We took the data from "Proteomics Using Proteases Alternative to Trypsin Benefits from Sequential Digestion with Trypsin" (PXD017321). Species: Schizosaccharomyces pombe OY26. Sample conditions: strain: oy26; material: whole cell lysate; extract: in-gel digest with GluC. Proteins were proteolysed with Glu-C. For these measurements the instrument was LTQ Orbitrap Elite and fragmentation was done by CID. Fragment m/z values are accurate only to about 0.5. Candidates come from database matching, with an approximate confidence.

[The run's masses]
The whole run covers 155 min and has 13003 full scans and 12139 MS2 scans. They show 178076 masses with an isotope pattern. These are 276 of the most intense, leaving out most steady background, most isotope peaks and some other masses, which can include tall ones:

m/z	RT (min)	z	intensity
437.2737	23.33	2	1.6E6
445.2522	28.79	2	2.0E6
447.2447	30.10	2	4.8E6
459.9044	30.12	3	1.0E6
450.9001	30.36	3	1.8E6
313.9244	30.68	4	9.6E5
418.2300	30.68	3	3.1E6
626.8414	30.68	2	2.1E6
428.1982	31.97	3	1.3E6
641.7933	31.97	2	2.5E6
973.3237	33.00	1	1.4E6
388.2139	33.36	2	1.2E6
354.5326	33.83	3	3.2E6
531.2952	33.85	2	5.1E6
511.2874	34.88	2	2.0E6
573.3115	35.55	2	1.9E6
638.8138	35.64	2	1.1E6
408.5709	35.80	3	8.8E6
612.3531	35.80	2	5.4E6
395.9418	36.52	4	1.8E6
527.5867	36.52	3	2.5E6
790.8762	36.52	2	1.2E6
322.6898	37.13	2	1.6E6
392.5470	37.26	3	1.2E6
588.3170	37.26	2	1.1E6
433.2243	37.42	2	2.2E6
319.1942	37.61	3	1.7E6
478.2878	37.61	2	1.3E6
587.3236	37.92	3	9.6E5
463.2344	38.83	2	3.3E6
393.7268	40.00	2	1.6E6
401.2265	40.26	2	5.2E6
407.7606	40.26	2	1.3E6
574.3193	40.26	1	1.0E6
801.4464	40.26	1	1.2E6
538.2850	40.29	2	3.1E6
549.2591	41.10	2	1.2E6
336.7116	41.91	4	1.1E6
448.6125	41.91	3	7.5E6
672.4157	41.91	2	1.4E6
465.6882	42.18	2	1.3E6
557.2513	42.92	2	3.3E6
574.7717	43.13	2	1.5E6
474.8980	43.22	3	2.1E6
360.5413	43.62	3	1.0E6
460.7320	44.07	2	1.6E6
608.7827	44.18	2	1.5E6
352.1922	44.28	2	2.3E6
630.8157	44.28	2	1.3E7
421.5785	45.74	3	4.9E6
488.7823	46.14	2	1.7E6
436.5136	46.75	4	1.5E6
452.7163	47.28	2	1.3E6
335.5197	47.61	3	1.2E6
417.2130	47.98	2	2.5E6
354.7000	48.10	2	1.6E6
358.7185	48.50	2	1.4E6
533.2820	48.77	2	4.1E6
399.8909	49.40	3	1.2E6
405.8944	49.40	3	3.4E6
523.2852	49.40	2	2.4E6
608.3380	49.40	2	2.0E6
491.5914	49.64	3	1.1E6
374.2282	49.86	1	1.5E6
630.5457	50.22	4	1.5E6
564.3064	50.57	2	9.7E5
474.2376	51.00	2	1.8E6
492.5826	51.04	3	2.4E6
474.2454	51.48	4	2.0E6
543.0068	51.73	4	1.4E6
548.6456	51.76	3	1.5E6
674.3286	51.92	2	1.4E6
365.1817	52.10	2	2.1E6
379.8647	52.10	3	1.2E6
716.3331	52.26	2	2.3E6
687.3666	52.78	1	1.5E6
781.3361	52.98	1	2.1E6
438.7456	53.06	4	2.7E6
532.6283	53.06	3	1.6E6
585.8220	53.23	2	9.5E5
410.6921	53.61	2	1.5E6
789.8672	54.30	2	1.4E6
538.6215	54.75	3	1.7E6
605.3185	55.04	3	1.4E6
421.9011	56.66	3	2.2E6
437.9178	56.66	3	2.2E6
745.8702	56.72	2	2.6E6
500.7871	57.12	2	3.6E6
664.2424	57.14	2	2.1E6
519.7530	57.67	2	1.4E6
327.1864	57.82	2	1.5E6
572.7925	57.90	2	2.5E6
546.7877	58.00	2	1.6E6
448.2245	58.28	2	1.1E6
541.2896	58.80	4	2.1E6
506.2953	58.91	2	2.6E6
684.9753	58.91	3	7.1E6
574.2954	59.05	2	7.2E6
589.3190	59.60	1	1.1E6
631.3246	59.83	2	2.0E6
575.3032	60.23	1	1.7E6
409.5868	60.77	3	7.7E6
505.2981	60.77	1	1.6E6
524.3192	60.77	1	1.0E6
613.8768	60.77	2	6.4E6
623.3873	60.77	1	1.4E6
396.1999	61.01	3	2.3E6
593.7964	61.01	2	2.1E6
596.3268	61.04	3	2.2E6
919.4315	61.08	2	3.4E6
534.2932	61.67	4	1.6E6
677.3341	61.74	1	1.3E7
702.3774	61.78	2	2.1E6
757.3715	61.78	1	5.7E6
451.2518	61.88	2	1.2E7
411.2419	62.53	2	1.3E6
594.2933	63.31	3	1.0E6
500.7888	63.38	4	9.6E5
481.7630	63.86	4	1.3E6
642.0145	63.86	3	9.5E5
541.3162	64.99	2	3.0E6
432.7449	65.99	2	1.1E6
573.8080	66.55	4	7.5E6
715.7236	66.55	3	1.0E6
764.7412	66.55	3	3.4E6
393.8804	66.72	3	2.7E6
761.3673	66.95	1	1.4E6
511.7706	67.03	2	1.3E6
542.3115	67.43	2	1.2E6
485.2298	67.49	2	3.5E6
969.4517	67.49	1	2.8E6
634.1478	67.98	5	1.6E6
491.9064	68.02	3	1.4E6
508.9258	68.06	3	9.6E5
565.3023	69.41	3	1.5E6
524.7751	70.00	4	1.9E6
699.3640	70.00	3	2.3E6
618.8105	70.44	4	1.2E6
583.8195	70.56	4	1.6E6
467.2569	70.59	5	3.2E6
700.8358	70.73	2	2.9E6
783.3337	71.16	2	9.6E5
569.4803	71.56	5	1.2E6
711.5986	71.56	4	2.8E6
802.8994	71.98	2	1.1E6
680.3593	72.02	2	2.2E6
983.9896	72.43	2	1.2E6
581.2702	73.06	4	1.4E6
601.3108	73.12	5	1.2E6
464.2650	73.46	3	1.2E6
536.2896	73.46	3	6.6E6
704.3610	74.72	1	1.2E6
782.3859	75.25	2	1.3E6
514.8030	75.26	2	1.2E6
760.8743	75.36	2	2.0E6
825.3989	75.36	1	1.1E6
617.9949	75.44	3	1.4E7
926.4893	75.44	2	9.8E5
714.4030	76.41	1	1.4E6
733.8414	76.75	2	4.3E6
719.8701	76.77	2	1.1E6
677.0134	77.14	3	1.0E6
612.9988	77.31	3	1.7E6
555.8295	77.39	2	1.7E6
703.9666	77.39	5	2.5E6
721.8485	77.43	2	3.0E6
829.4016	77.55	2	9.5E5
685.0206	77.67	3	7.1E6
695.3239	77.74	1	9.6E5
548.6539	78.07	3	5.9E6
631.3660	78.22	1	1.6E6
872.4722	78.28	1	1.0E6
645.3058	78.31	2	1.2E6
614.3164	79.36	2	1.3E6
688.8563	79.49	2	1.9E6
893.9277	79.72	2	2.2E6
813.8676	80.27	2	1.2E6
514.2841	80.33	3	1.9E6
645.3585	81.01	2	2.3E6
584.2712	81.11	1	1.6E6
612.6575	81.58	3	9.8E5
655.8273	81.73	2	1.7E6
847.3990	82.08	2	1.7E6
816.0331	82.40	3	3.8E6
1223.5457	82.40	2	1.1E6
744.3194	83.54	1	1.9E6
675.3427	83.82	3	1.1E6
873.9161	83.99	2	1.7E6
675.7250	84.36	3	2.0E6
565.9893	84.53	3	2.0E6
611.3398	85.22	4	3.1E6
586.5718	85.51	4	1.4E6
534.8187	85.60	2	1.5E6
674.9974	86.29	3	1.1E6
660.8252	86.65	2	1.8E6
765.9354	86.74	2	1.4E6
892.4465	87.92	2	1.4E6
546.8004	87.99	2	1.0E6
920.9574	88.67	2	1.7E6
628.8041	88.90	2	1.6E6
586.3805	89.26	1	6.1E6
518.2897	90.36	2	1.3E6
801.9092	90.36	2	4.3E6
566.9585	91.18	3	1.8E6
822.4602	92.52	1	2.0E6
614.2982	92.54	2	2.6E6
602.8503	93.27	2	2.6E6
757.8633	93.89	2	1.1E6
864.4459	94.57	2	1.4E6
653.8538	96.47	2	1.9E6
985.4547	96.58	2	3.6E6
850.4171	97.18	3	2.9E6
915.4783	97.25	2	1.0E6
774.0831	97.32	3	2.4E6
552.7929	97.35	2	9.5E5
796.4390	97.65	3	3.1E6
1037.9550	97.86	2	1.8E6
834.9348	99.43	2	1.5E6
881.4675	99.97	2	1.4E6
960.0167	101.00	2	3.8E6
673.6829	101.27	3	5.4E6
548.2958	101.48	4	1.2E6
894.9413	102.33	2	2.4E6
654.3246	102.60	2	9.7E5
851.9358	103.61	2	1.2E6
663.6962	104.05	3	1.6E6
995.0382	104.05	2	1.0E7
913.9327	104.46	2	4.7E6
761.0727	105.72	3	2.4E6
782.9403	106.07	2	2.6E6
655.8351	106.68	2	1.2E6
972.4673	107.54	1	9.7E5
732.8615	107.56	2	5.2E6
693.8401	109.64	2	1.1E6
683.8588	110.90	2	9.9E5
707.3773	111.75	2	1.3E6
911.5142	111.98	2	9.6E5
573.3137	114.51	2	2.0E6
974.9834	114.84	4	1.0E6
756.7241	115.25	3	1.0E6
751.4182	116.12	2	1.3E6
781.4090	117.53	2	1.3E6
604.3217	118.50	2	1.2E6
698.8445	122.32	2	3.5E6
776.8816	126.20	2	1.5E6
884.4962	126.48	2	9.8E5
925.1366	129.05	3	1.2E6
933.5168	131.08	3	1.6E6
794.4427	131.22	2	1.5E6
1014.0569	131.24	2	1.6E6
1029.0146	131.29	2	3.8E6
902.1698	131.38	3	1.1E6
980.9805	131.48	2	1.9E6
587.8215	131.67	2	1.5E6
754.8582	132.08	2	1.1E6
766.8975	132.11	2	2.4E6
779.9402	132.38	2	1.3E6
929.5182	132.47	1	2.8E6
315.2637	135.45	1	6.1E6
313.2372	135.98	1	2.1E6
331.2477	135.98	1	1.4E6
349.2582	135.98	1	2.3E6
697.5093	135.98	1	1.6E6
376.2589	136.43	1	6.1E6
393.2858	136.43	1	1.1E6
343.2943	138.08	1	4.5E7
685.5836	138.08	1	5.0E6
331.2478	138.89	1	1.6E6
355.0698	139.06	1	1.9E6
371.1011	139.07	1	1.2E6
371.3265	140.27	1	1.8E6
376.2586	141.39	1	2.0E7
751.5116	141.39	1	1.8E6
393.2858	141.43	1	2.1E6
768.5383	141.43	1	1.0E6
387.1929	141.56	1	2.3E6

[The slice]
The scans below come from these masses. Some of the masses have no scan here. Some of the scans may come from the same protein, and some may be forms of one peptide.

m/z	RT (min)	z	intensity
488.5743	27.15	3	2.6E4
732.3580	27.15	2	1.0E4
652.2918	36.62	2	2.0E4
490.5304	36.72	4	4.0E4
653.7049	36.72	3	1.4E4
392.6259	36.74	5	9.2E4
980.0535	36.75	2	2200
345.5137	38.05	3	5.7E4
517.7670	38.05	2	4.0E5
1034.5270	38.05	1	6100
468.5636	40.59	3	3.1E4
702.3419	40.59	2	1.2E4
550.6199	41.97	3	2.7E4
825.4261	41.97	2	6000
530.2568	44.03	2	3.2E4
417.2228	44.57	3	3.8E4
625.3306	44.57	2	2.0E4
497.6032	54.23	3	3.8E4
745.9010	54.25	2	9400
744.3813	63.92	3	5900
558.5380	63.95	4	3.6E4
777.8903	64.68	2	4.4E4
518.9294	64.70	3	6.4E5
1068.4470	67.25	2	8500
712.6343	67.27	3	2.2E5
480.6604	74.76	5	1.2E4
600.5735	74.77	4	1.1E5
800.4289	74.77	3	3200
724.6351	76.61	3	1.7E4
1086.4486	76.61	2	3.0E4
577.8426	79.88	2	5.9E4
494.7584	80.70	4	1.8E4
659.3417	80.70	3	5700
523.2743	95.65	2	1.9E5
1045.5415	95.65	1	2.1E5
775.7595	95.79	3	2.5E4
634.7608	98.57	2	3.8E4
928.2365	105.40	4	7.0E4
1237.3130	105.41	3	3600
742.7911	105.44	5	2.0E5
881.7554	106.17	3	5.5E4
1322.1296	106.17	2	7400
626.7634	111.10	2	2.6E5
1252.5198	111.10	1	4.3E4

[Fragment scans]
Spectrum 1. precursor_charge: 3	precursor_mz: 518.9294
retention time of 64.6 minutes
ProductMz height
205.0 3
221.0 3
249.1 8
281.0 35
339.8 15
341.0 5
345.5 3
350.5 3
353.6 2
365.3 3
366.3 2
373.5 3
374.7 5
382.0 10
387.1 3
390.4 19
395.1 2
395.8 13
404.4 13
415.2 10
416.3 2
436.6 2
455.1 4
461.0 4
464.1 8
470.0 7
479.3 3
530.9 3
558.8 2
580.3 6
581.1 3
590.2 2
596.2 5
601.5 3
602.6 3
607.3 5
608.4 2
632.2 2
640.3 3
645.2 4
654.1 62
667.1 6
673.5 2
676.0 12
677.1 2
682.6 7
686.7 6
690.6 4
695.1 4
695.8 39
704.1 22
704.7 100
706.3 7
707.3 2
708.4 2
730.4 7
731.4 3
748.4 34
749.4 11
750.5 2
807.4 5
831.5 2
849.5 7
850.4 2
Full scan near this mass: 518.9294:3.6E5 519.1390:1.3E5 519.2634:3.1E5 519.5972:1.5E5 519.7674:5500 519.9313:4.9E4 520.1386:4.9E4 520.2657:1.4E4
Interpretation: FGC(cam)NKVTPRVFTE, 0.99
From: 1,3-beta-glucanosyltransferase gas2 (gas2, Q9USU5)
Explained peaks:
* 654.1 = b11^2+
* 748.4 = y6
* 704.1 = y12^2+ or b12^2+
* 404.4 = b7^2+
* 676.0 = y11^2+
* 749.4 = y6 isotope
* 249.1 = y2
* 849.5 = y7
* 706.3 = b6
* 580.3 = b10^2+
* 607.3 = b5
* 374.7 = y6^2+
* 807.4 = b7
* 608.4 = b5 isotope
* 590.2 = b5-17
* 707.3 = b6 isotope
* 850.4 = y7 isotope

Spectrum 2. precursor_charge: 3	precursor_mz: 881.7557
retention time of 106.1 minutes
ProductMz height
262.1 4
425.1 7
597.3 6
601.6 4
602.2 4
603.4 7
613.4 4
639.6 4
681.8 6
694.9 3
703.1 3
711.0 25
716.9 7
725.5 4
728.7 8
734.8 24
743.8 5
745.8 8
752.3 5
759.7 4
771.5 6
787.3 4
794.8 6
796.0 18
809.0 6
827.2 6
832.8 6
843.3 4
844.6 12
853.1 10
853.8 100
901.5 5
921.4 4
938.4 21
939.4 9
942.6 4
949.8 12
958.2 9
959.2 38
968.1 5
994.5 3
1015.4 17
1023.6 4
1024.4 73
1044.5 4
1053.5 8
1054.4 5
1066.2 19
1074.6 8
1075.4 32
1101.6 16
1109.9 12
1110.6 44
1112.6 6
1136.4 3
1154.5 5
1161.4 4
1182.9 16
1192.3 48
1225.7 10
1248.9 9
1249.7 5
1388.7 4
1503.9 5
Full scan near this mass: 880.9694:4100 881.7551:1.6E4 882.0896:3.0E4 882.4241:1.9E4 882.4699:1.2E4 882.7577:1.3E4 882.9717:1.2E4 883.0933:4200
Interpretation: (ac)-ASSQKLWGGRFTGATDPLMTAYNE, 0.99
From: Probable argininosuccinate lyase (argx, P50514)
Explained peaks:
* 853.8 = b16^2+
* 1024.4 = b19^2+
* 734.8 = b21-18^3+ or b21-17^3+
* 938.4 = y8
* 796.0 = b15^2+
* 1015.4 = b19-18^2+ or b19-17^2+
* 1182.9 = b22-18^2+
* 949.8 = b18-18^2+
* 1109.9 = b21^2+
* 1225.7 = y11
* 939.4 = y8 isotope
* 1248.9 = b23^2+
* 1074.6 = b20^2+
* 1053.5 = y9
* 745.8 = b14^2+
* 425.1 = y3
* 597.3 = y5
* 1054.4 = y9 isotope
* 1154.5 = y10
* 262.1 = y2
* 921.4 = y8-17
* 843.3 = b7

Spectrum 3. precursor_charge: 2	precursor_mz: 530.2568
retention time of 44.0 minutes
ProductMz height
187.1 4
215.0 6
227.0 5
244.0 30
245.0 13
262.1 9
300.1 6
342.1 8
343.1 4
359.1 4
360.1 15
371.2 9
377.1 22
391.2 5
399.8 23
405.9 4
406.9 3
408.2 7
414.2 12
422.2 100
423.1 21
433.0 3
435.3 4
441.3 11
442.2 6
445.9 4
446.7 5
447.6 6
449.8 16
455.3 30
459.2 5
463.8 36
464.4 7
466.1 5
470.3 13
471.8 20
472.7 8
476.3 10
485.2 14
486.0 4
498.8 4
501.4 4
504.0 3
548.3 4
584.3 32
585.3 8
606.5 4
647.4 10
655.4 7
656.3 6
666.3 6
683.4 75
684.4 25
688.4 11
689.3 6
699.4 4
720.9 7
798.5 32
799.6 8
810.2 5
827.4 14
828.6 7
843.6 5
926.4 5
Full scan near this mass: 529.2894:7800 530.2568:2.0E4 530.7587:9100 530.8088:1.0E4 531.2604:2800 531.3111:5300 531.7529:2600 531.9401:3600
Interpretation: VDRVNVDQD, 0.99
From: Small ribosomal subunit protein eS17A (rps1701, O42984)
Explained peaks:
* 683.4 = b6
* 463.8 = b8^2+
* 584.3 = b5
* 798.5 = b7
* 244.0 = y2-18
* 684.4 = b6 isotope
* 399.8 = b7^2+
* 377.1 = y3
* 471.8 = y8-18^2+
* 360.1 = y3-17
* 827.4 = y7-18
* 470.3 = b4
* 414.2 = y7-18^2+
* 476.3 = y4
* 371.2 = b3
* 262.1 = y2
* 799.6 = b7 isotope
* 585.3 = b5 isotope
* 828.6 = y7-18 isotope
* 666.3 = b6-17
* 926.4 = b8
* 459.2 = y4-17
* 187.1 = a2
* 359.1 = y3-18

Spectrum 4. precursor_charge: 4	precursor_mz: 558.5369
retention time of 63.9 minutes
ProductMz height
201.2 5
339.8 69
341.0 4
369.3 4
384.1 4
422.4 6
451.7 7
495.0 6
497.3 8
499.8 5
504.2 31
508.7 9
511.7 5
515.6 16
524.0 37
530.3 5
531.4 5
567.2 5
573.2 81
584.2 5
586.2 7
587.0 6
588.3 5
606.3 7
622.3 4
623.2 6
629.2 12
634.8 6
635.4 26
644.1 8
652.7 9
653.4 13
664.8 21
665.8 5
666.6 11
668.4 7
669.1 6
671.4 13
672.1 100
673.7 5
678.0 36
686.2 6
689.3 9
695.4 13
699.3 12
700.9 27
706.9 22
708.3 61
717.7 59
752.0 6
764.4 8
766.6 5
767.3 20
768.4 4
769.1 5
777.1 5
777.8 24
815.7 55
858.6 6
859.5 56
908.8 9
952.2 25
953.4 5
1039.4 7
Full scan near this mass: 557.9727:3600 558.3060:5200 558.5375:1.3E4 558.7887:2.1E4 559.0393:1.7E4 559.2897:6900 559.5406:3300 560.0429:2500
Interpretation: ISQSVSPVEEEPRDVRFKE, 0.98
From: Probable choline-phosphate cytidylyltransferase (SPCC1827.02c, O74975)
Explained peaks:
* 573.2 = y14^3+
* 339.8 = y5^2+
* 717.7 = y11^2+
* 815.7 = y13^2+
* 524.0 = y8^2+
* 678.0 = y17^3+
* 952.2 = y16^2+
* 777.8 = b14^2+
* 706.9 = y18^3+
* 767.3 = y12^2+
* 695.4 = b18^3+
* 699.3 = b7
* 908.8 = y15^2+
* 652.7 = y10^2+ or b17^3+
* 497.3 = b5-18
* 201.2 = b2
* 588.3 = y9^2+

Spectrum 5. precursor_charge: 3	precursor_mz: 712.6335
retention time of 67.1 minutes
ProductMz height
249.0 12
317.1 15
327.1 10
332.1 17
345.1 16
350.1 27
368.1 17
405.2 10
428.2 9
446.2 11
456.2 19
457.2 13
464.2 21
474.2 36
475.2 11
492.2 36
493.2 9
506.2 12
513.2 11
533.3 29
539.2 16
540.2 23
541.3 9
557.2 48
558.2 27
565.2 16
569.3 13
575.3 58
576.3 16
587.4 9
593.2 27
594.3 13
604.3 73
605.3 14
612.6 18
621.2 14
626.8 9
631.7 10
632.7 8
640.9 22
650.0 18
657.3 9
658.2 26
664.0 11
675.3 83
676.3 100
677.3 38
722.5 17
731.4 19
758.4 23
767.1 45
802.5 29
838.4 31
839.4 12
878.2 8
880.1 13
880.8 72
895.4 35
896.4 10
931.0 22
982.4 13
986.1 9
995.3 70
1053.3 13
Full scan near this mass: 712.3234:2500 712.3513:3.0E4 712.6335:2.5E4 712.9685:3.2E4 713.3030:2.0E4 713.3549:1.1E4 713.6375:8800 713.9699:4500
Interpretation: WC(cam)GHSDFYTSGYAARTQE, 0.99
From: 1,3-beta-glucanosyltransferase gas2 (gas2, Q9USU5)
Explained peaks:
* 675.3 = y6
* 604.3 = y5
* 880.8 = b15^2+
* 995.3 = b17^2+
* 767.1 = b13^2+
* 492.2 = y9^2+
* 895.4 = y8 or y16^2+
* 838.4 = y7
* 802.5 = b14^2+
* 533.3 = y4
* 640.9 = b11-18^2+
* 931.0 = b16^2+
* 731.4 = b12^2+
* 605.3 = y5 isotope
* 621.2 = b10^2+ or b16^3+
* 982.4 = y9
* 1053.3 = b8
* 839.4 = y7 isotope
* 513.2 = a4
* 657.3 = y6-18
* 986.1 = b17-18^2+

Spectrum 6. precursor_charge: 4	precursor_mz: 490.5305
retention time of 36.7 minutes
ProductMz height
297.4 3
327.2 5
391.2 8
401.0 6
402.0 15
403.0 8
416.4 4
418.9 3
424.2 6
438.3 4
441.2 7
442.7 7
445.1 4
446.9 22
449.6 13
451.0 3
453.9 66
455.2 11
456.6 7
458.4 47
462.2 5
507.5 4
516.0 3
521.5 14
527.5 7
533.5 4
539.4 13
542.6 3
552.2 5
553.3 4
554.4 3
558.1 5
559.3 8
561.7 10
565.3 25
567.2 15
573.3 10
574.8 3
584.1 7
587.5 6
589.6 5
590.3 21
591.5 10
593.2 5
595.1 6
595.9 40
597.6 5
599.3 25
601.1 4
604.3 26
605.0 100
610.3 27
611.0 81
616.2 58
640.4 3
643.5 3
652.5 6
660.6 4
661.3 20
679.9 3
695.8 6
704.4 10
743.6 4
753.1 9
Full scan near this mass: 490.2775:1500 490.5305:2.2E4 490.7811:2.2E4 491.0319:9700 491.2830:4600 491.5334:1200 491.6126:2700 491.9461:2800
Interpretation: LGRQPSNTRIGPKRIHE, 0.99
From: Small ribosomal subunit protein eS8A (rps801, O14049) (or a close relative)
Explained peaks:
* 605.0 = b16^3+
* 616.2 = y16^3+
* 604.3 = y10^2+
* 661.3 = y11^2+
* 521.5 = b14^3+
* 455.2 = b4
* 704.4 = y12^2+
* 753.1 = y13^2+
* 327.2 = b3

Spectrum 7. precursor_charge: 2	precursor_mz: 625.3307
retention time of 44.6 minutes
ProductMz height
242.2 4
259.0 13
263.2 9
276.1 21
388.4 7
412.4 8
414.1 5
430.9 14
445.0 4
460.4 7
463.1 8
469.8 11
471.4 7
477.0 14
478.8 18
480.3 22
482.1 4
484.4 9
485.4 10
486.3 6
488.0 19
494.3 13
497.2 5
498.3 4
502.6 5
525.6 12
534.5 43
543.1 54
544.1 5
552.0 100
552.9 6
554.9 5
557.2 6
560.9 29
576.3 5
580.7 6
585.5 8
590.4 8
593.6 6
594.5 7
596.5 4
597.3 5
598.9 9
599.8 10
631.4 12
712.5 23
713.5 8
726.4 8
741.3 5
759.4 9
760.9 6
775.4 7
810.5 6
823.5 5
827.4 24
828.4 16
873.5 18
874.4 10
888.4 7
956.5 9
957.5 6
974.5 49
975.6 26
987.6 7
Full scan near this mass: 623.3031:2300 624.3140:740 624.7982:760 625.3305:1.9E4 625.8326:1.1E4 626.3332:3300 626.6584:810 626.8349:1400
Interpretation: FQTNKRIVDE, 0.99
From: Small ribosomal subunit protein eS17A (rps1701, O42984) (or a close relative)
Explained peaks:
* 552.0 = y9^2+ or b9^2+
* 543.1 = y9-18^2+ or b9-18^2+
* 974.5 = y8
* 975.6 = y8 isotope
* 276.1 = b2
* 488.0 = y8^2+
* 873.5 = y7
* 259.0 = b2-17
* 494.3 = b8^2+
* 631.4 = y5
* 874.4 = y7 isotope
* 263.2 = y2
* 759.4 = y6
* 956.5 = y8-18
* 775.4 = b6
* 888.4 = b7
* 987.6 = b8

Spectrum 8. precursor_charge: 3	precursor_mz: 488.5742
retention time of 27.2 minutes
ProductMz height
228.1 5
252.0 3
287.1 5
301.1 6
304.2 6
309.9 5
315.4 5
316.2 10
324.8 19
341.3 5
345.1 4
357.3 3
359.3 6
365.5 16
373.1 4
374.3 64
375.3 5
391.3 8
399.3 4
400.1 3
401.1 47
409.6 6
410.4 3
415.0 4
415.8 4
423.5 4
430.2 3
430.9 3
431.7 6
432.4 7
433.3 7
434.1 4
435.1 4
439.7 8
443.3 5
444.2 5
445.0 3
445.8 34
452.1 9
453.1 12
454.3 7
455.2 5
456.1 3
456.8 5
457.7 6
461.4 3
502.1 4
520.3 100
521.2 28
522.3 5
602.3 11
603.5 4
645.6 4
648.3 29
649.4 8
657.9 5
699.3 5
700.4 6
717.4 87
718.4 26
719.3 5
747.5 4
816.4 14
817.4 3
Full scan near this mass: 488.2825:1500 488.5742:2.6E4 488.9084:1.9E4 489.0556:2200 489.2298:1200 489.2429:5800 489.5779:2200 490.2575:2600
Interpretation: RTSQEDVKSERE, 0.99
From: Nucleolar protein 12 (nop12, O13741)
Explained peaks:
* 520.3 = y4
* 717.4 = b6
* 374.3 = y6^2+
* 648.3 = y5
* 521.2 = y4 isotope
* 718.4 = b6 isotope
* 324.8 = y5^2+
* 816.4 = b7
* 602.3 = b5
* 649.4 = y5 isotope
* 304.2 = y2
* 603.5 = b5 isotope
* 345.1 = b3
* 747.5 = y6
* 817.4 = b7 isotope

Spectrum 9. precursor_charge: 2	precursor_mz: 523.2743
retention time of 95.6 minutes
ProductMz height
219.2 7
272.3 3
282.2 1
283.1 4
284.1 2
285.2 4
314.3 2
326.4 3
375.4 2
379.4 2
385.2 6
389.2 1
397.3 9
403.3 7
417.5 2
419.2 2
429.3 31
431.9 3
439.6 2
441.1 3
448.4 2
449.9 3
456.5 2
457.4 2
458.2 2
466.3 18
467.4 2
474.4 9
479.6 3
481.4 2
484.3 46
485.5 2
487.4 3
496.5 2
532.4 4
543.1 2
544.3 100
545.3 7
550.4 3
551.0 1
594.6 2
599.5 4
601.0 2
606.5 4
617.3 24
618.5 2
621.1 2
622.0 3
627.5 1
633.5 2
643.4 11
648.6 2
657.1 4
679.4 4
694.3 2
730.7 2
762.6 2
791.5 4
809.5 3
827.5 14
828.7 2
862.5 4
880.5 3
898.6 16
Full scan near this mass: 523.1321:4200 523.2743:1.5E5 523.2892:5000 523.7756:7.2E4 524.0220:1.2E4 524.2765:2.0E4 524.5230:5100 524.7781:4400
Interpretation: TSTIVDPLAE, 0.99
From: 1,3-beta-glucanosyltransferase gas2 (gas2, Q9USU5)
Explained peaks:
* 544.3 = y5
* 484.3 = b5-18
* 429.3 = y4
* 617.3 = b6
* 898.6 = b9
* 827.5 = b8
* 643.4 = y6
* 474.4 = a5
* 403.3 = b4
* 545.3 = y5 isotope
* 219.2 = y2
* 880.5 = b9-18
* 809.5 = b8-18
* 272.3 = b3-18
* 485.5 = b5-18 isotope
* 618.5 = b6 isotope
* 828.7 = b8 isotope

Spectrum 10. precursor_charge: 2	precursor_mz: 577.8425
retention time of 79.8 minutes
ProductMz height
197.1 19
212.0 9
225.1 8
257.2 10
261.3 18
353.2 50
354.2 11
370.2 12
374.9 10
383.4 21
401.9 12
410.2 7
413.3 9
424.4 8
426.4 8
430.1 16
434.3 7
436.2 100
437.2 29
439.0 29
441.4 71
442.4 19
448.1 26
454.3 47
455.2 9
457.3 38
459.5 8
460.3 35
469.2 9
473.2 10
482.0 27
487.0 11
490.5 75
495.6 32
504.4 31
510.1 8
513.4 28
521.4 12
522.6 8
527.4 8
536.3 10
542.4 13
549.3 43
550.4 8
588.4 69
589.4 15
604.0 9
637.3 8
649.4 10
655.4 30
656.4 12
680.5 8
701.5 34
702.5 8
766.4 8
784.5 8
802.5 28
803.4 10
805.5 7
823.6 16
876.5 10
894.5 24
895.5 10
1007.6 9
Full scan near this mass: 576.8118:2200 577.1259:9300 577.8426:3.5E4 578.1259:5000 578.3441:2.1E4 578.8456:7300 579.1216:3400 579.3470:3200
Interpretation: (pyro)-QIQTIKKALE, 0.99
From: Probable argininosuccinate lyase (argx, P50514)
Explained peaks:
* 436.2 = b4-18
* 588.4 = y5
* 353.2 = b3
* 454.3 = b4
* 549.3 = b5-18
* 460.3 = y4
* 701.5 = y6
* 504.4 = b9^2+
* 802.5 = y7
* 894.5 = b8
* 197.1 = a2
* 261.3 = y2
* 823.6 = b7
* 589.4 = y5 isotope
* 401.9 = y7^2+
* 354.2 = b3 isotope
* 803.4 = y7 isotope
* 895.5 = b8 isotope
* 876.5 = b8-18
* 1007.6 = b9
* 455.2 = b4 isotope
* 702.5 = y6 isotope
* 225.1 = b2
* 784.5 = y7-18
* 805.5 = b7-18

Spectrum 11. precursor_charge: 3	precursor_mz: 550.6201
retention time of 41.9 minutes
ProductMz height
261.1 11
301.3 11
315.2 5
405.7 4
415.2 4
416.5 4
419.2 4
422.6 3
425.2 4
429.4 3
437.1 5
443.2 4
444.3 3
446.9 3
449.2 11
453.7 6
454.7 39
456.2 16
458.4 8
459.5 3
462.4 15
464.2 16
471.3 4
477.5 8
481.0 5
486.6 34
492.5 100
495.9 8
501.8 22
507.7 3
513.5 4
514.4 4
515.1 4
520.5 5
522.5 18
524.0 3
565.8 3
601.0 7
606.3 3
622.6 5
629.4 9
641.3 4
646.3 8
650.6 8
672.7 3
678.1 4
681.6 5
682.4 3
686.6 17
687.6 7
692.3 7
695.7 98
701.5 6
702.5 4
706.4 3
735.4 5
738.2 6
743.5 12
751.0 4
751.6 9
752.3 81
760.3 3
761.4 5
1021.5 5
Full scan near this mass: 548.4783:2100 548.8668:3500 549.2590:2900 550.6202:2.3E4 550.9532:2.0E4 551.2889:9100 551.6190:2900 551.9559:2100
Interpretation: KRC(cam)AIGGTAKSC(cam)VLE, 0.99
From: Probable argininosuccinate lyase (argx, P50514)
Explained peaks:
* 695.7 = b13^2+
* 752.3 = b14^2+
* 454.7 = y8^2+
* 501.8 = b14^3+
* 522.5 = b10^2+
* 686.6 = b6 or b13-18^2+
* 464.2 = b13^3+
* 743.5 = b7
* 261.1 = y2
* 449.2 = b9-18^2+
* 629.4 = b5
* 761.4 = y14^2+
* 1021.5 = y10
* 735.4 = y6
* 565.8 = b11^2+

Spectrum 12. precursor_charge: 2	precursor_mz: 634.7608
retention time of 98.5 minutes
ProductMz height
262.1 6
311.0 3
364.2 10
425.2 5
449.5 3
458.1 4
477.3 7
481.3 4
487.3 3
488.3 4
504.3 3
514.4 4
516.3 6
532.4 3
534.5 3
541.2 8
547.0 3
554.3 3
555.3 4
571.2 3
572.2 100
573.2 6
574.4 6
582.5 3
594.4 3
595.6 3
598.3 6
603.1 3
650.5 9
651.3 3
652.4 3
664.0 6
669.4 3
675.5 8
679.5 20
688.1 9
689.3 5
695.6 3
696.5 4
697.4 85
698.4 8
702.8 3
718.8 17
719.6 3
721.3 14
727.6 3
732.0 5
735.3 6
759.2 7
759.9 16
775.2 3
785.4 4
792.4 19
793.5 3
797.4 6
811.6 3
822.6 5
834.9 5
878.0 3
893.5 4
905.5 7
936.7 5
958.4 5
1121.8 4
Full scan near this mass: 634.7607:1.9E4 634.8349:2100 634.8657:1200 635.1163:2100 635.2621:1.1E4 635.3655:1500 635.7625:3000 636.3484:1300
Interpretation: TDFLGYNM(ox)YE, 0.99
From: 1,3-beta-glucanosyltransferase gas2 (gas2, Q9USU5)
Explained peaks:
* 572.2 = y4
* 697.4 = b6
* 792.4 = y6
* 364.2 = b3
* 698.4 = b6 isotope
* 477.3 = b4
* 905.5 = y7
* 516.3 = b5-18
* 735.3 = y5
* 573.2 = y4 isotope
* 958.4 = b8
* 458.1 = y3
* 669.4 = a6
* 811.6 = b7
* 554.3 = y4-18

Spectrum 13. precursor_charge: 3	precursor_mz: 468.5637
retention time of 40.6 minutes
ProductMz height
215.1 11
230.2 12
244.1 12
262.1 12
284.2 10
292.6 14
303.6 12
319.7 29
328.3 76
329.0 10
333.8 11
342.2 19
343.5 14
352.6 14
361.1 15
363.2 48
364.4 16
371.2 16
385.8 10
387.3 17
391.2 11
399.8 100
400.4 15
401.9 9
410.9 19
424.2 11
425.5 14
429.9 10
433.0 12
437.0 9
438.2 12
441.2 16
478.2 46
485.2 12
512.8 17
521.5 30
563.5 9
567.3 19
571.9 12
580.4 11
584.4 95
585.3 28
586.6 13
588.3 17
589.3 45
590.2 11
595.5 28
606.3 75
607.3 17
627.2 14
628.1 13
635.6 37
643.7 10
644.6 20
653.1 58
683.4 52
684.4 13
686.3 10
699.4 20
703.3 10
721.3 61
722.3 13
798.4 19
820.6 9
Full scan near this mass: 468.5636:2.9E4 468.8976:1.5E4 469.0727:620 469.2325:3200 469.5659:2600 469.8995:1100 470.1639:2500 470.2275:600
Compared with scan 3, the neutral mass is about 344.17 Da heavier. The peaks in common include scan 3's b3, b5, b6, b7 and b7^2+. Shifted by that mass, divided by the ion's charge: that scan's b8^2+ to 635.6 (b11^2+ here), y2 to 606.3 (y5 here), y3 to 721.3 (y6 here).
Interpretation: VDRVNVDQDTKD, 0.99
From: Small ribosomal subunit protein eS17A (rps1701, O42984)
Explained peaks:
* 399.8 = b7^2+
* 584.4 = b5
* 606.3 = y5
* 721.3 = y6
* 653.1 = y11^2+
* 683.4 = b6
* 363.2 = y3
* 478.2 = y4
* 589.3 = y5-17
* 635.6 = b11^2+
* 521.5 = b9^2+
* 595.5 = y10^2+
* 585.3 = b5 isotope
* 410.9 = y7^2+
* 567.3 = b5-17
* 342.2 = b6^2+
* 798.4 = b7
* 607.3 = y5 isotope
* 588.3 = y5-18
* 371.2 = b3
* 364.4 = y3 isotope
* 361.1 = y6^2+
* 292.6 = b5^2+
* 684.4 = b6 isotope
* 722.3 = y6 isotope
* 571.9 = b10^2+
* 262.1 = y2
* 590.2 = y5-17 isotope
* 215.1 = b2

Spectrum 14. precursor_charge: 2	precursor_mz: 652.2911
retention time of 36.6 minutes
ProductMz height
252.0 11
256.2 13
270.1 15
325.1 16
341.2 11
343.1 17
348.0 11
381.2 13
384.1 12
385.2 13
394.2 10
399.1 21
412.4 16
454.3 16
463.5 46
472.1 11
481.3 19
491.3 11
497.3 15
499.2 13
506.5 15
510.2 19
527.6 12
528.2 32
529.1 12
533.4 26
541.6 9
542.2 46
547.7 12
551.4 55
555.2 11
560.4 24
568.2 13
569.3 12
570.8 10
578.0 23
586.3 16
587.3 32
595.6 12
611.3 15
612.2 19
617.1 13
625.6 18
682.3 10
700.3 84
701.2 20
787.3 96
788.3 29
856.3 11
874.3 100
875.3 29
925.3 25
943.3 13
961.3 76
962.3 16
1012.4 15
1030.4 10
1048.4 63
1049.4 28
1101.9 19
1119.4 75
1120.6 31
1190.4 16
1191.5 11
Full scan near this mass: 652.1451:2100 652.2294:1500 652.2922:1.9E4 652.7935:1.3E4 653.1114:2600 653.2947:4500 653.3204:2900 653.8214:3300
Interpretation: IAASSSSATEENH, 0.99
From: Probable choline-phosphate cytidylyltransferase (SPCC1827.02c, O74975)
Explained peaks:
* 874.3 = y8
* 787.3 = y7
* 700.3 = y6
* 961.3 = y9
* 1119.4 = y11
* 1048.4 = y10
* 551.4 = y11-18^2+
* 528.2 = y4
* 1120.6 = y11 isotope
* 875.3 = y8 isotope
* 788.3 = y7 isotope
* 1049.4 = y10 isotope
* 560.4 = y11^2+
* 399.1 = y3
* 701.2 = y6 isotope
* 481.3 = y9^2+
* 612.2 = y5-17
* 510.2 = y4-18
* 343.1 = b4
* 325.1 = b4-18
* 1190.4 = y12
* 962.3 = y9 isotope
* 586.3 = b7-18
* 611.3 = y5-18
* 270.1 = y2
* 256.2 = b3
* 499.2 = b6-18
* 529.1 = y4 isotope
* 1191.5 = y12 isotope
* 856.3 = y8-18
* 1030.4 = y10-18
* 394.2 = y7^2+
* 682.3 = y6-18

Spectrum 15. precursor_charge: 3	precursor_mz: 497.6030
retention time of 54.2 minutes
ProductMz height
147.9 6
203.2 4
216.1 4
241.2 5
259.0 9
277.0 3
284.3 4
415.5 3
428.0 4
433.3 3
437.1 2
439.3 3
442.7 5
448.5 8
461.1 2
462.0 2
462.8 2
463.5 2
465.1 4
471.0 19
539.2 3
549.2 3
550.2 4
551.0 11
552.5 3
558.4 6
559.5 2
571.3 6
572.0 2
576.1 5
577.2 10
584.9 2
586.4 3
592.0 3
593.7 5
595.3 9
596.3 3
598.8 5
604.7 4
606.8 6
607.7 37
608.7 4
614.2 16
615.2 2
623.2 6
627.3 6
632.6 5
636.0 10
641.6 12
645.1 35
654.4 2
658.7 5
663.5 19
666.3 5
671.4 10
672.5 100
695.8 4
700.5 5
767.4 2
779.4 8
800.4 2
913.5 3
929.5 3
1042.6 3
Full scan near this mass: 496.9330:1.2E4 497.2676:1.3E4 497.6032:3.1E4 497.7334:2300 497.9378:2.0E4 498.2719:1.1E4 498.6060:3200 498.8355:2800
Interpretation: TTVLTKKDVEVEE, 0.95
From: Nucleolar protein 12 (nop12, O13741)
Explained peaks:
* 672.5 = b12^2+
* 607.7 = b11^2+
* 645.1 = y11^2+
* 663.5 = b12-18^2+
* 636.0 = y11-18^2+
* 259.0 = y2-18 or b5^2+
* 595.3 = y10^2+
* 147.9 = y1
* 558.4 = b10^2+
* 284.3 = b3-18
* 203.2 = b2
* 277.0 = y2

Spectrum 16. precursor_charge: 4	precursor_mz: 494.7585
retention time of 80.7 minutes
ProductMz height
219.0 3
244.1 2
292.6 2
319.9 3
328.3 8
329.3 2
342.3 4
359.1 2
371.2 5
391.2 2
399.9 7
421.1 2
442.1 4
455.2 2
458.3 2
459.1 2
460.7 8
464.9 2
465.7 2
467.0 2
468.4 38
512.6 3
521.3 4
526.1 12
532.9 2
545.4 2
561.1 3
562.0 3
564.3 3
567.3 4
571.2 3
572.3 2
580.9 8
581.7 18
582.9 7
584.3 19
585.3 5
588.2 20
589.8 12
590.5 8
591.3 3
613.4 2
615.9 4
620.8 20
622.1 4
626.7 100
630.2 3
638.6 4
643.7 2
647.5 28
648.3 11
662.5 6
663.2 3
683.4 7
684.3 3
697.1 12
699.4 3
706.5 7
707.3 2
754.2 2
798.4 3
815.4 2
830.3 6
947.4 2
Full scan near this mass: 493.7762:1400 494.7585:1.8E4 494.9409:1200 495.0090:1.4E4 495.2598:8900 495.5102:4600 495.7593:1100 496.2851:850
Relative to scan 13, the neutral mass is about 572.34 Da heavier. Shared peaks include scan 13's b3, b5, b6, b7 and b9^2+. Moved by the same mass, divided by the ion's charge: that scan's y6^2+ to 647.5 (y11^2+ here), y7^2+ to 697.1 (y12^2+ here).
Interpretation: VDRVNVDQDTKDMLKSL, 0.99
From: Small ribosomal subunit protein eS17A (rps1701, O42984)
Explained peaks:
* 626.7 = y16^3+
* 468.4 = y8^2+
* 647.5 = y11^2+
* 588.2 = y15^3+
* 584.3 = b5
* 526.1 = y9^2+
* 697.1 = y12^2+
* 589.8 = y10^2+
* 580.9 = y10-18^2+ or b15-18^3+
* 683.4 = b6
* 706.5 = y6
* 371.2 = b3
* 585.3 = b5 isotope
* 567.3 = b5-17
* 521.3 = b9^2+
* 798.4 = b7
* 707.3 = y6 isotope

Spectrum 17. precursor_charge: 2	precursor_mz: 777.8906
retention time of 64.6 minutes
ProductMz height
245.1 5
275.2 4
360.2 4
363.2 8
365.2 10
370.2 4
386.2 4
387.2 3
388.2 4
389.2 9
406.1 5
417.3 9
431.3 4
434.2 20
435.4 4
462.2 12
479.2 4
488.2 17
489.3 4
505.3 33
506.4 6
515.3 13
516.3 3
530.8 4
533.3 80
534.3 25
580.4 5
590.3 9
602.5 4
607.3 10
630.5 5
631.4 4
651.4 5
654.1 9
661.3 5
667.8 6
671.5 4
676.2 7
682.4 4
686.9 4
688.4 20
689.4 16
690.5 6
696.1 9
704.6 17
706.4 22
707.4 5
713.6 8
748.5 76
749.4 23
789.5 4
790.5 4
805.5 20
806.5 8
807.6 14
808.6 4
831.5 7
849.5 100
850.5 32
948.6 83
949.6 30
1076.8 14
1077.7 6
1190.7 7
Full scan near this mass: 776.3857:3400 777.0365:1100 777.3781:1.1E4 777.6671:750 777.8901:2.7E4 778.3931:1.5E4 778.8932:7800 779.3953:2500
The same neutral mass as scan 1, at another charge and at about the same time. Recurring here: scan 1's b5, b6, b7, b11^2+, y6 and y7.
Interpretation: FGC(cam)NKVTPRVFTE, 0.99
From: 1,3-beta-glucanosyltransferase gas2 (gas2, Q9USU5)
Explained peaks:
* 849.5 = y7
* 948.6 = y8
* 748.5 = y6
* 850.5 = y7 isotope
* 949.6 = y8 isotope
* 749.4 = y6 isotope
* 706.4 = b6
* 688.4 = b6-18
* 704.6 = y12^2+ or b12^2+
* 807.6 = b7
* 1076.8 = y9
* 462.2 = b4-17
* 365.2 = b3
* 607.3 = b5
* 590.3 = b5-17
* 654.1 = b11^2+
* 1190.7 = y10
* 831.5 = y7-18
* 1077.7 = y9 isotope
* 707.4 = b6 isotope
* 651.4 = y5
* 789.5 = b7-18
* 808.6 = b7 isotope
* 479.2 = b4

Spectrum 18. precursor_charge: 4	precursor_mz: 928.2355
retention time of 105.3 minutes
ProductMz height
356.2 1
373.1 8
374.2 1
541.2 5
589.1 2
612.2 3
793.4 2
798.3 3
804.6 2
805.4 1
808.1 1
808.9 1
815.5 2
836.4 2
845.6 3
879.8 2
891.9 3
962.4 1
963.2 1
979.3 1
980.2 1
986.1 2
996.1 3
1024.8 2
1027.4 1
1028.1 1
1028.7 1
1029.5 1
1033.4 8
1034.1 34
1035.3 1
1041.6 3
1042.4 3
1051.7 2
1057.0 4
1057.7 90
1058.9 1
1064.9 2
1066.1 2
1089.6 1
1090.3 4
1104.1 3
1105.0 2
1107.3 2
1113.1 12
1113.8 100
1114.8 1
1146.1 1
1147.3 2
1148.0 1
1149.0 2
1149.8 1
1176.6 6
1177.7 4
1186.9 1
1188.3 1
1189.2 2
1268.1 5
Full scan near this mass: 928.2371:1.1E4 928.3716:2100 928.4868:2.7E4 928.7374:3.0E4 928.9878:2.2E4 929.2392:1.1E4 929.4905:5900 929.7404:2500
Interpretation: VDRVNVDQDTKDMLKSLGYDQIPVRVLAPAPQE, 0.99
From: Small ribosomal subunit protein eS17A (rps1701, O42984)
Explained peaks:
* 1057.7 = b28^3+
* 1113.1 = b30^3+
* 373.1 = y3
* 1176.6 = y11
* 541.2 = y5
* 1177.7 = y11 isotope
* 612.2 = y6
* 798.3 = b7
* 374.2 = y3 isotope

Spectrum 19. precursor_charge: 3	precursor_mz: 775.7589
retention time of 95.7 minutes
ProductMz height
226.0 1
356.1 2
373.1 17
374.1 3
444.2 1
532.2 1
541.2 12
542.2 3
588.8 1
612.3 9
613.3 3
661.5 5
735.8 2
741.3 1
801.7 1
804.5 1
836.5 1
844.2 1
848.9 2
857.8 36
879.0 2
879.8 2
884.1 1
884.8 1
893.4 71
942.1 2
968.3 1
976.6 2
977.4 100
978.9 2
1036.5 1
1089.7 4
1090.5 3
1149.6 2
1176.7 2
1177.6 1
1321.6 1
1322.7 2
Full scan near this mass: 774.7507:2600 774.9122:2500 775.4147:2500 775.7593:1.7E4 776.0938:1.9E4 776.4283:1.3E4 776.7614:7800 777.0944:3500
Against scan 18, the neutral mass is about 1384.66 Da lighter. Recurring here: scan 18's y3, y5, y6 and y11.
Interpretation: MLKSLGYDQIPVRVLAPAPQE, 0.90
From: Small ribosomal subunit protein eS17A (rps1701, O42984)
Explained peaks:
* 977.4 = y18^2+ or b18^2+
* 893.4 = b16^2+
* 857.8 = b15^2+
* 373.1 = y3
* 541.2 = y5
* 612.3 = y6
* 1089.7 = b20^2+
* 542.2 = y5 isotope
* 374.1 = y3 isotope
* 1176.7 = y11
* 1149.6 = b10
* 1177.6 = y11 isotope
* 444.2 = y4
* 1036.5 = b9

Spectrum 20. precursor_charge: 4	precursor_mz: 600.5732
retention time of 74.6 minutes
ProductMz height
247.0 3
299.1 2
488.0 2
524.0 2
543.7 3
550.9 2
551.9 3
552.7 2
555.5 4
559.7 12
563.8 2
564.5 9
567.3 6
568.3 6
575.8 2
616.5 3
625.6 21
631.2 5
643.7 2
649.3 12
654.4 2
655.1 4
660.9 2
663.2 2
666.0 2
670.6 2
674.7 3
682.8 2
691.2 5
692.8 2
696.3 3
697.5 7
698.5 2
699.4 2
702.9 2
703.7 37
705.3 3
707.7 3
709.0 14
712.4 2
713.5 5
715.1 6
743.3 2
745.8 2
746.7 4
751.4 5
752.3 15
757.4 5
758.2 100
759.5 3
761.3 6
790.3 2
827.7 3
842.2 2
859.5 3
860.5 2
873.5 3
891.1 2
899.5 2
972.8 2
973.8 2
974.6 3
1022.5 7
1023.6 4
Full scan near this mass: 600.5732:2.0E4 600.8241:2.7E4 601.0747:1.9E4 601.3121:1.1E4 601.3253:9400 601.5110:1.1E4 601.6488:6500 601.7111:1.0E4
Relative to scan 7, this peptide measures about 1149.62 Da heavier. The peaks in common include scan 7's y5, y6, y7 and y8.
Interpretation: KYYPRLTLDFQTNKRIVDE, 0.99
From: Small ribosomal subunit protein eS17A (rps1701, O42984) (or a close relative)
Explained peaks:
* 758.2 = y18^3+
* 703.7 = y17^3+
* 625.6 = y10^2+
* 649.3 = b10^2+ or y16^3+
* 631.2 = y5
* 551.9 = y9^2+
* 759.5 = y6
* 974.6 = y8
* 873.5 = y7

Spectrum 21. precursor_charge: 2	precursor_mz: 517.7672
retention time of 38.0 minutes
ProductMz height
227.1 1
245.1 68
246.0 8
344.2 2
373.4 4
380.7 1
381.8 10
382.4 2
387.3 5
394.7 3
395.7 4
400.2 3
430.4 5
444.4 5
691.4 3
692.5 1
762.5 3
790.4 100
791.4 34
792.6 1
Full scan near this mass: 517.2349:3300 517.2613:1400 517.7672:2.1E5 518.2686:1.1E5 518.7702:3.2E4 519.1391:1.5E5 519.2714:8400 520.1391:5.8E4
Interpretation: RKDQYVPE, 0.99
From: Small ribosomal subunit protein eS17A (rps1701, O42984) (or a close relative)
Explained peaks:
* 790.4 = b6
* 245.1 = y2
* 791.4 = b6 isotope
* 444.4 = b7^2+
* 395.7 = b6^2+
* 400.2 = b3
* 762.5 = a6
* 691.4 = b5
* 344.2 = y3
* 692.5 = b5 isotope
* 227.1 = y2-18

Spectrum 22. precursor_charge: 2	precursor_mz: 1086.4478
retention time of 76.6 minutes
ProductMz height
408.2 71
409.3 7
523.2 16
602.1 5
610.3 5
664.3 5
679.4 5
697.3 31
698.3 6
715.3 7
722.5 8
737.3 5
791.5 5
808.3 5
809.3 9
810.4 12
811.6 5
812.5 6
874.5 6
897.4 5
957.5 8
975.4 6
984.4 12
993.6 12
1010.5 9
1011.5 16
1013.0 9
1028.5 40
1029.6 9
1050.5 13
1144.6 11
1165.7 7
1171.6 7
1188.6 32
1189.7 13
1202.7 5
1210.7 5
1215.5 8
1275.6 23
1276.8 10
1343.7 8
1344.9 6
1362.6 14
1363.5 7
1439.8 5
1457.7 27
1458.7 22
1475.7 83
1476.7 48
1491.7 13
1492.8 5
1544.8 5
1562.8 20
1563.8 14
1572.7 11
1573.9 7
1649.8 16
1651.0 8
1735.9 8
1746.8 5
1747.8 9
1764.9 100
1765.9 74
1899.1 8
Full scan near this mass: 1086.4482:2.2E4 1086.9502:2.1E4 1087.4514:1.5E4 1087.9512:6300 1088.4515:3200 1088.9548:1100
Interpretation: LC(cam)YYDNKAC(cam)SSISSDPYE, 0.99
From: 1,3-beta-glucanosyltransferase gas2 (gas2, Q9USU5)
Explained peaks:
* 1764.9 = b15
* 1475.7 = b12
* 1765.9 = b15 isotope
* 408.2 = y3
* 1476.7 = b12 isotope
* 1028.5 = b8
* 1188.6 = b9
* 697.3 = y6
* 1457.7 = y13
* 1275.6 = b10
* 1562.8 = b13
* 523.2 = y4
* 1649.8 = b14
* 1011.5 = b8-17
* 1362.6 = b11
* 1563.8 = b13 isotope
* 1189.7 = b9 isotope
* 810.4 = y7
* 984.4 = y9
* 1572.7 = y14
* 1144.6 = y10
* 1276.8 = b10 isotope
* 1010.5 = b8-18
* 1013.0 = b17^2+
* 1747.8 = b15-17
* 1029.6 = b8 isotope
* 1215.5 = y11
* 1735.9 = y15
* 957.5 = b7
* 1343.7 = y12
* 1573.9 = y14 isotope
* 1363.5 = b11 isotope
* 715.3 = b5
* 1171.6 = b9-17
* 1344.9 = y12 isotope
* 1439.8 = y13-18
* 897.4 = y8
* 811.6 = y7 isotope
* 679.4 = y6-18
* 1746.8 = b15-18
* 610.3 = y5
* 1544.8 = b13-18

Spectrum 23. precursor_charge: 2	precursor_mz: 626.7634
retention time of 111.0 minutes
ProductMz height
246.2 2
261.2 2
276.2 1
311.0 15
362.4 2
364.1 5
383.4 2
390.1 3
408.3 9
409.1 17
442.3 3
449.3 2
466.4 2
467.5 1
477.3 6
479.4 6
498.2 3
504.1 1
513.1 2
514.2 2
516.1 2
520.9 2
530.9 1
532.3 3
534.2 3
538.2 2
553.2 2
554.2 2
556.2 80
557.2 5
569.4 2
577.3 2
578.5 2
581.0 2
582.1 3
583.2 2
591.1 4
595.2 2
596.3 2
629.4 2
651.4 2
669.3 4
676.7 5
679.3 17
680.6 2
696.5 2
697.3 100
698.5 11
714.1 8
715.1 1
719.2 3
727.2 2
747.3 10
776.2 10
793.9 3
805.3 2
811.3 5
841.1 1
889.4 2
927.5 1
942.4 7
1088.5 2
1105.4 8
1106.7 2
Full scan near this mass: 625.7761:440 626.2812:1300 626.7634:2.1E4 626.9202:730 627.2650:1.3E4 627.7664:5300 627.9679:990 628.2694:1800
Against scan 12, this peptide measures about 15.99 Da lighter. Recurring here: scan 12's b3, b4, b6 and b7. Moved by the same mass: that scan's b8 to 942.4, y3 to 442.3, y4 to 556.2, y5 to 719.2, y6 to 776.2.
Interpretation: TDFLGYNMYE, 0.99
From: 1,3-beta-glucanosyltransferase gas2 (gas2, Q9USU5)
Explained peaks:
* 697.3 = b6
* 556.2 = y4
* 679.3 = b6-18
* 311.0 = y2
* 698.5 = b6 isotope
* 776.2 = y6
* 1105.4 = b9
* 942.4 = b8
* 477.3 = b4
* 557.2 = y4 isotope
* 364.1 = b3
* 811.3 = b7
* 669.3 = a6
* 534.2 = b5
* 442.3 = y3
* 719.2 = y5

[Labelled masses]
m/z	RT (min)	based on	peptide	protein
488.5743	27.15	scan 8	RTSQEDVKSERE	nop12
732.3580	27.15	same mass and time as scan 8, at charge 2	RTSQEDVKSERE	nop12
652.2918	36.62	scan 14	IAASSSSATEENH	SPCC1827.02c
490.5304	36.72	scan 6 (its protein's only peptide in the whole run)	LGRQPSNTRIGPKRIHE	rps801 (or a close relative) (rests on one peptide)
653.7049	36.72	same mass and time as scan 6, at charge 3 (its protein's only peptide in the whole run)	LGRQPSNTRIGPKRIHE	rps801 (or a close relative) (rests on one peptide)
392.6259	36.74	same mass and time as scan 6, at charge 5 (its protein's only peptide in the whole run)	LGRQPSNTRIGPKRIHE	rps801 (or a close relative) (rests on one peptide)
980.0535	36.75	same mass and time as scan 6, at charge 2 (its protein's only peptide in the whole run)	LGRQPSNTRIGPKRIHE	rps801 (or a close relative) (rests on one peptide)
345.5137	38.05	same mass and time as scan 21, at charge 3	RKDQYVPE	rps1701 (or a close relative)
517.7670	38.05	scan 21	RKDQYVPE	rps1701 (or a close relative)
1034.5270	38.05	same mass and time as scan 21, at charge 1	RKDQYVPE	rps1701 (or a close relative)
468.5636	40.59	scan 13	VDRVNVDQDTKD	rps1701
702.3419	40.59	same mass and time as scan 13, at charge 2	VDRVNVDQDTKD	rps1701
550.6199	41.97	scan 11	KRC(cam)AIGGTAKSC(cam)VLE	argx
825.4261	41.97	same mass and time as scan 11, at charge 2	KRC(cam)AIGGTAKSC(cam)VLE	argx
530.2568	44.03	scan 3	VDRVNVDQD	rps1701
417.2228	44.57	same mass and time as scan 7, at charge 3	FQTNKRIVDE	rps1701 (or a close relative)
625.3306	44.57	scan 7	FQTNKRIVDE	rps1701 (or a close relative)
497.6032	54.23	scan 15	TTVLTKKDVEVEE	nop12
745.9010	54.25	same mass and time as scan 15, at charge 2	TTVLTKKDVEVEE	nop12
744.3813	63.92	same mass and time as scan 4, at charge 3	ISQSVSPVEEEPRDVRFKE	SPCC1827.02c
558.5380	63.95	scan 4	ISQSVSPVEEEPRDVRFKE	SPCC1827.02c
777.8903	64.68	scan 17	FGC(cam)NKVTPRVFTE	gas2
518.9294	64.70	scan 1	FGC(cam)NKVTPRVFTE	gas2
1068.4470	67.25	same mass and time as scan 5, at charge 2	WC(cam)GHSDFYTSGYAARTQE	gas2
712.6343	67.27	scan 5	WC(cam)GHSDFYTSGYAARTQE	gas2
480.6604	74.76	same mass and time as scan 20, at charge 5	KYYPRLTLDFQTNKRIVDE	rps1701 (or a close relative)
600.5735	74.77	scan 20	KYYPRLTLDFQTNKRIVDE	rps1701 (or a close relative)
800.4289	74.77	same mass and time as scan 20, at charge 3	KYYPRLTLDFQTNKRIVDE	rps1701 (or a close relative)
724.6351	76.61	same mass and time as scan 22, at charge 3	LC(cam)YYDNKAC(cam)SSISSDPYE	gas2
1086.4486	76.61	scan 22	LC(cam)YYDNKAC(cam)SSISSDPYE	gas2
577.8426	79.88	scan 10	(pyro)-QIQTIKKALE	argx
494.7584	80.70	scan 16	VDRVNVDQDTKDMLKSL	rps1701
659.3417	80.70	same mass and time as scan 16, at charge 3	VDRVNVDQDTKDMLKSL	rps1701
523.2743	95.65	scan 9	TSTIVDPLAE	gas2
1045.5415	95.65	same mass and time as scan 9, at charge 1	TSTIVDPLAE	gas2
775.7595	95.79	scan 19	MLKSLGYDQIPVRVLAPAPQE	rps1701
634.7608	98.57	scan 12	TDFLGYNM(ox)YE	gas2
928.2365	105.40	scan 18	VDRVNVDQDTKDMLKSLGYDQIPVRVLAPAPQE	rps1701
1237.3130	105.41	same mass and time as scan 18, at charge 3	VDRVNVDQDTKDMLKSLGYDQIPVRVLAPAPQE	rps1701
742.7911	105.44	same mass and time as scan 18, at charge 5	VDRVNVDQDTKDMLKSLGYDQIPVRVLAPAPQE	rps1701
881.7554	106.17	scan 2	(ac)-ASSQKLWGGRFTGATDPLMTAYNE	argx
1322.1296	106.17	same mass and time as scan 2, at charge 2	(ac)-ASSQKLWGGRFTGATDPLMTAYNE	argx
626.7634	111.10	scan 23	TDFLGYNMYE	gas2
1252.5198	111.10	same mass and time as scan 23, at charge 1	TDFLGYNMYE	gas2

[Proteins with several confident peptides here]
- Scans 1, 5, 9, 12, 17, 22 and 23: 5 peptides of 1,3-beta-glucanosyltransferase gas2 (gas2, Q9USU5). These scans cover residues 54-63, 224-251, 264-276 and 401-418 of its 459 residues.
- Scans 2, 10 and 11: 3 peptides of Probable argininosuccinate lyase (argx, P50514). These scans cover residues 2-25 and 436-460 of its 460 residues.
- Scans 3, 7, 13, 16, 18, 19, 20 and 21: 8 peptides of Small ribosomal subunit protein eS17A (rps1701, O42984). These scans cover residues 19-37, 80-87 and 93-125 of its 131 residues. 3 of the peptides could also come from a close relative.
- Scans 4 and 14: 2 peptides of Probable choline-phosphate cytidylyltransferase (SPCC1827.02c, O74975). These scans cover residues 66-84 and 350-362 of its 362 residues.
- Scans 8 and 15: 2 peptides of Nucleolar protein 12 (nop12, O13741). These scans cover residues 47-59 and 139-150 of its 438 residues.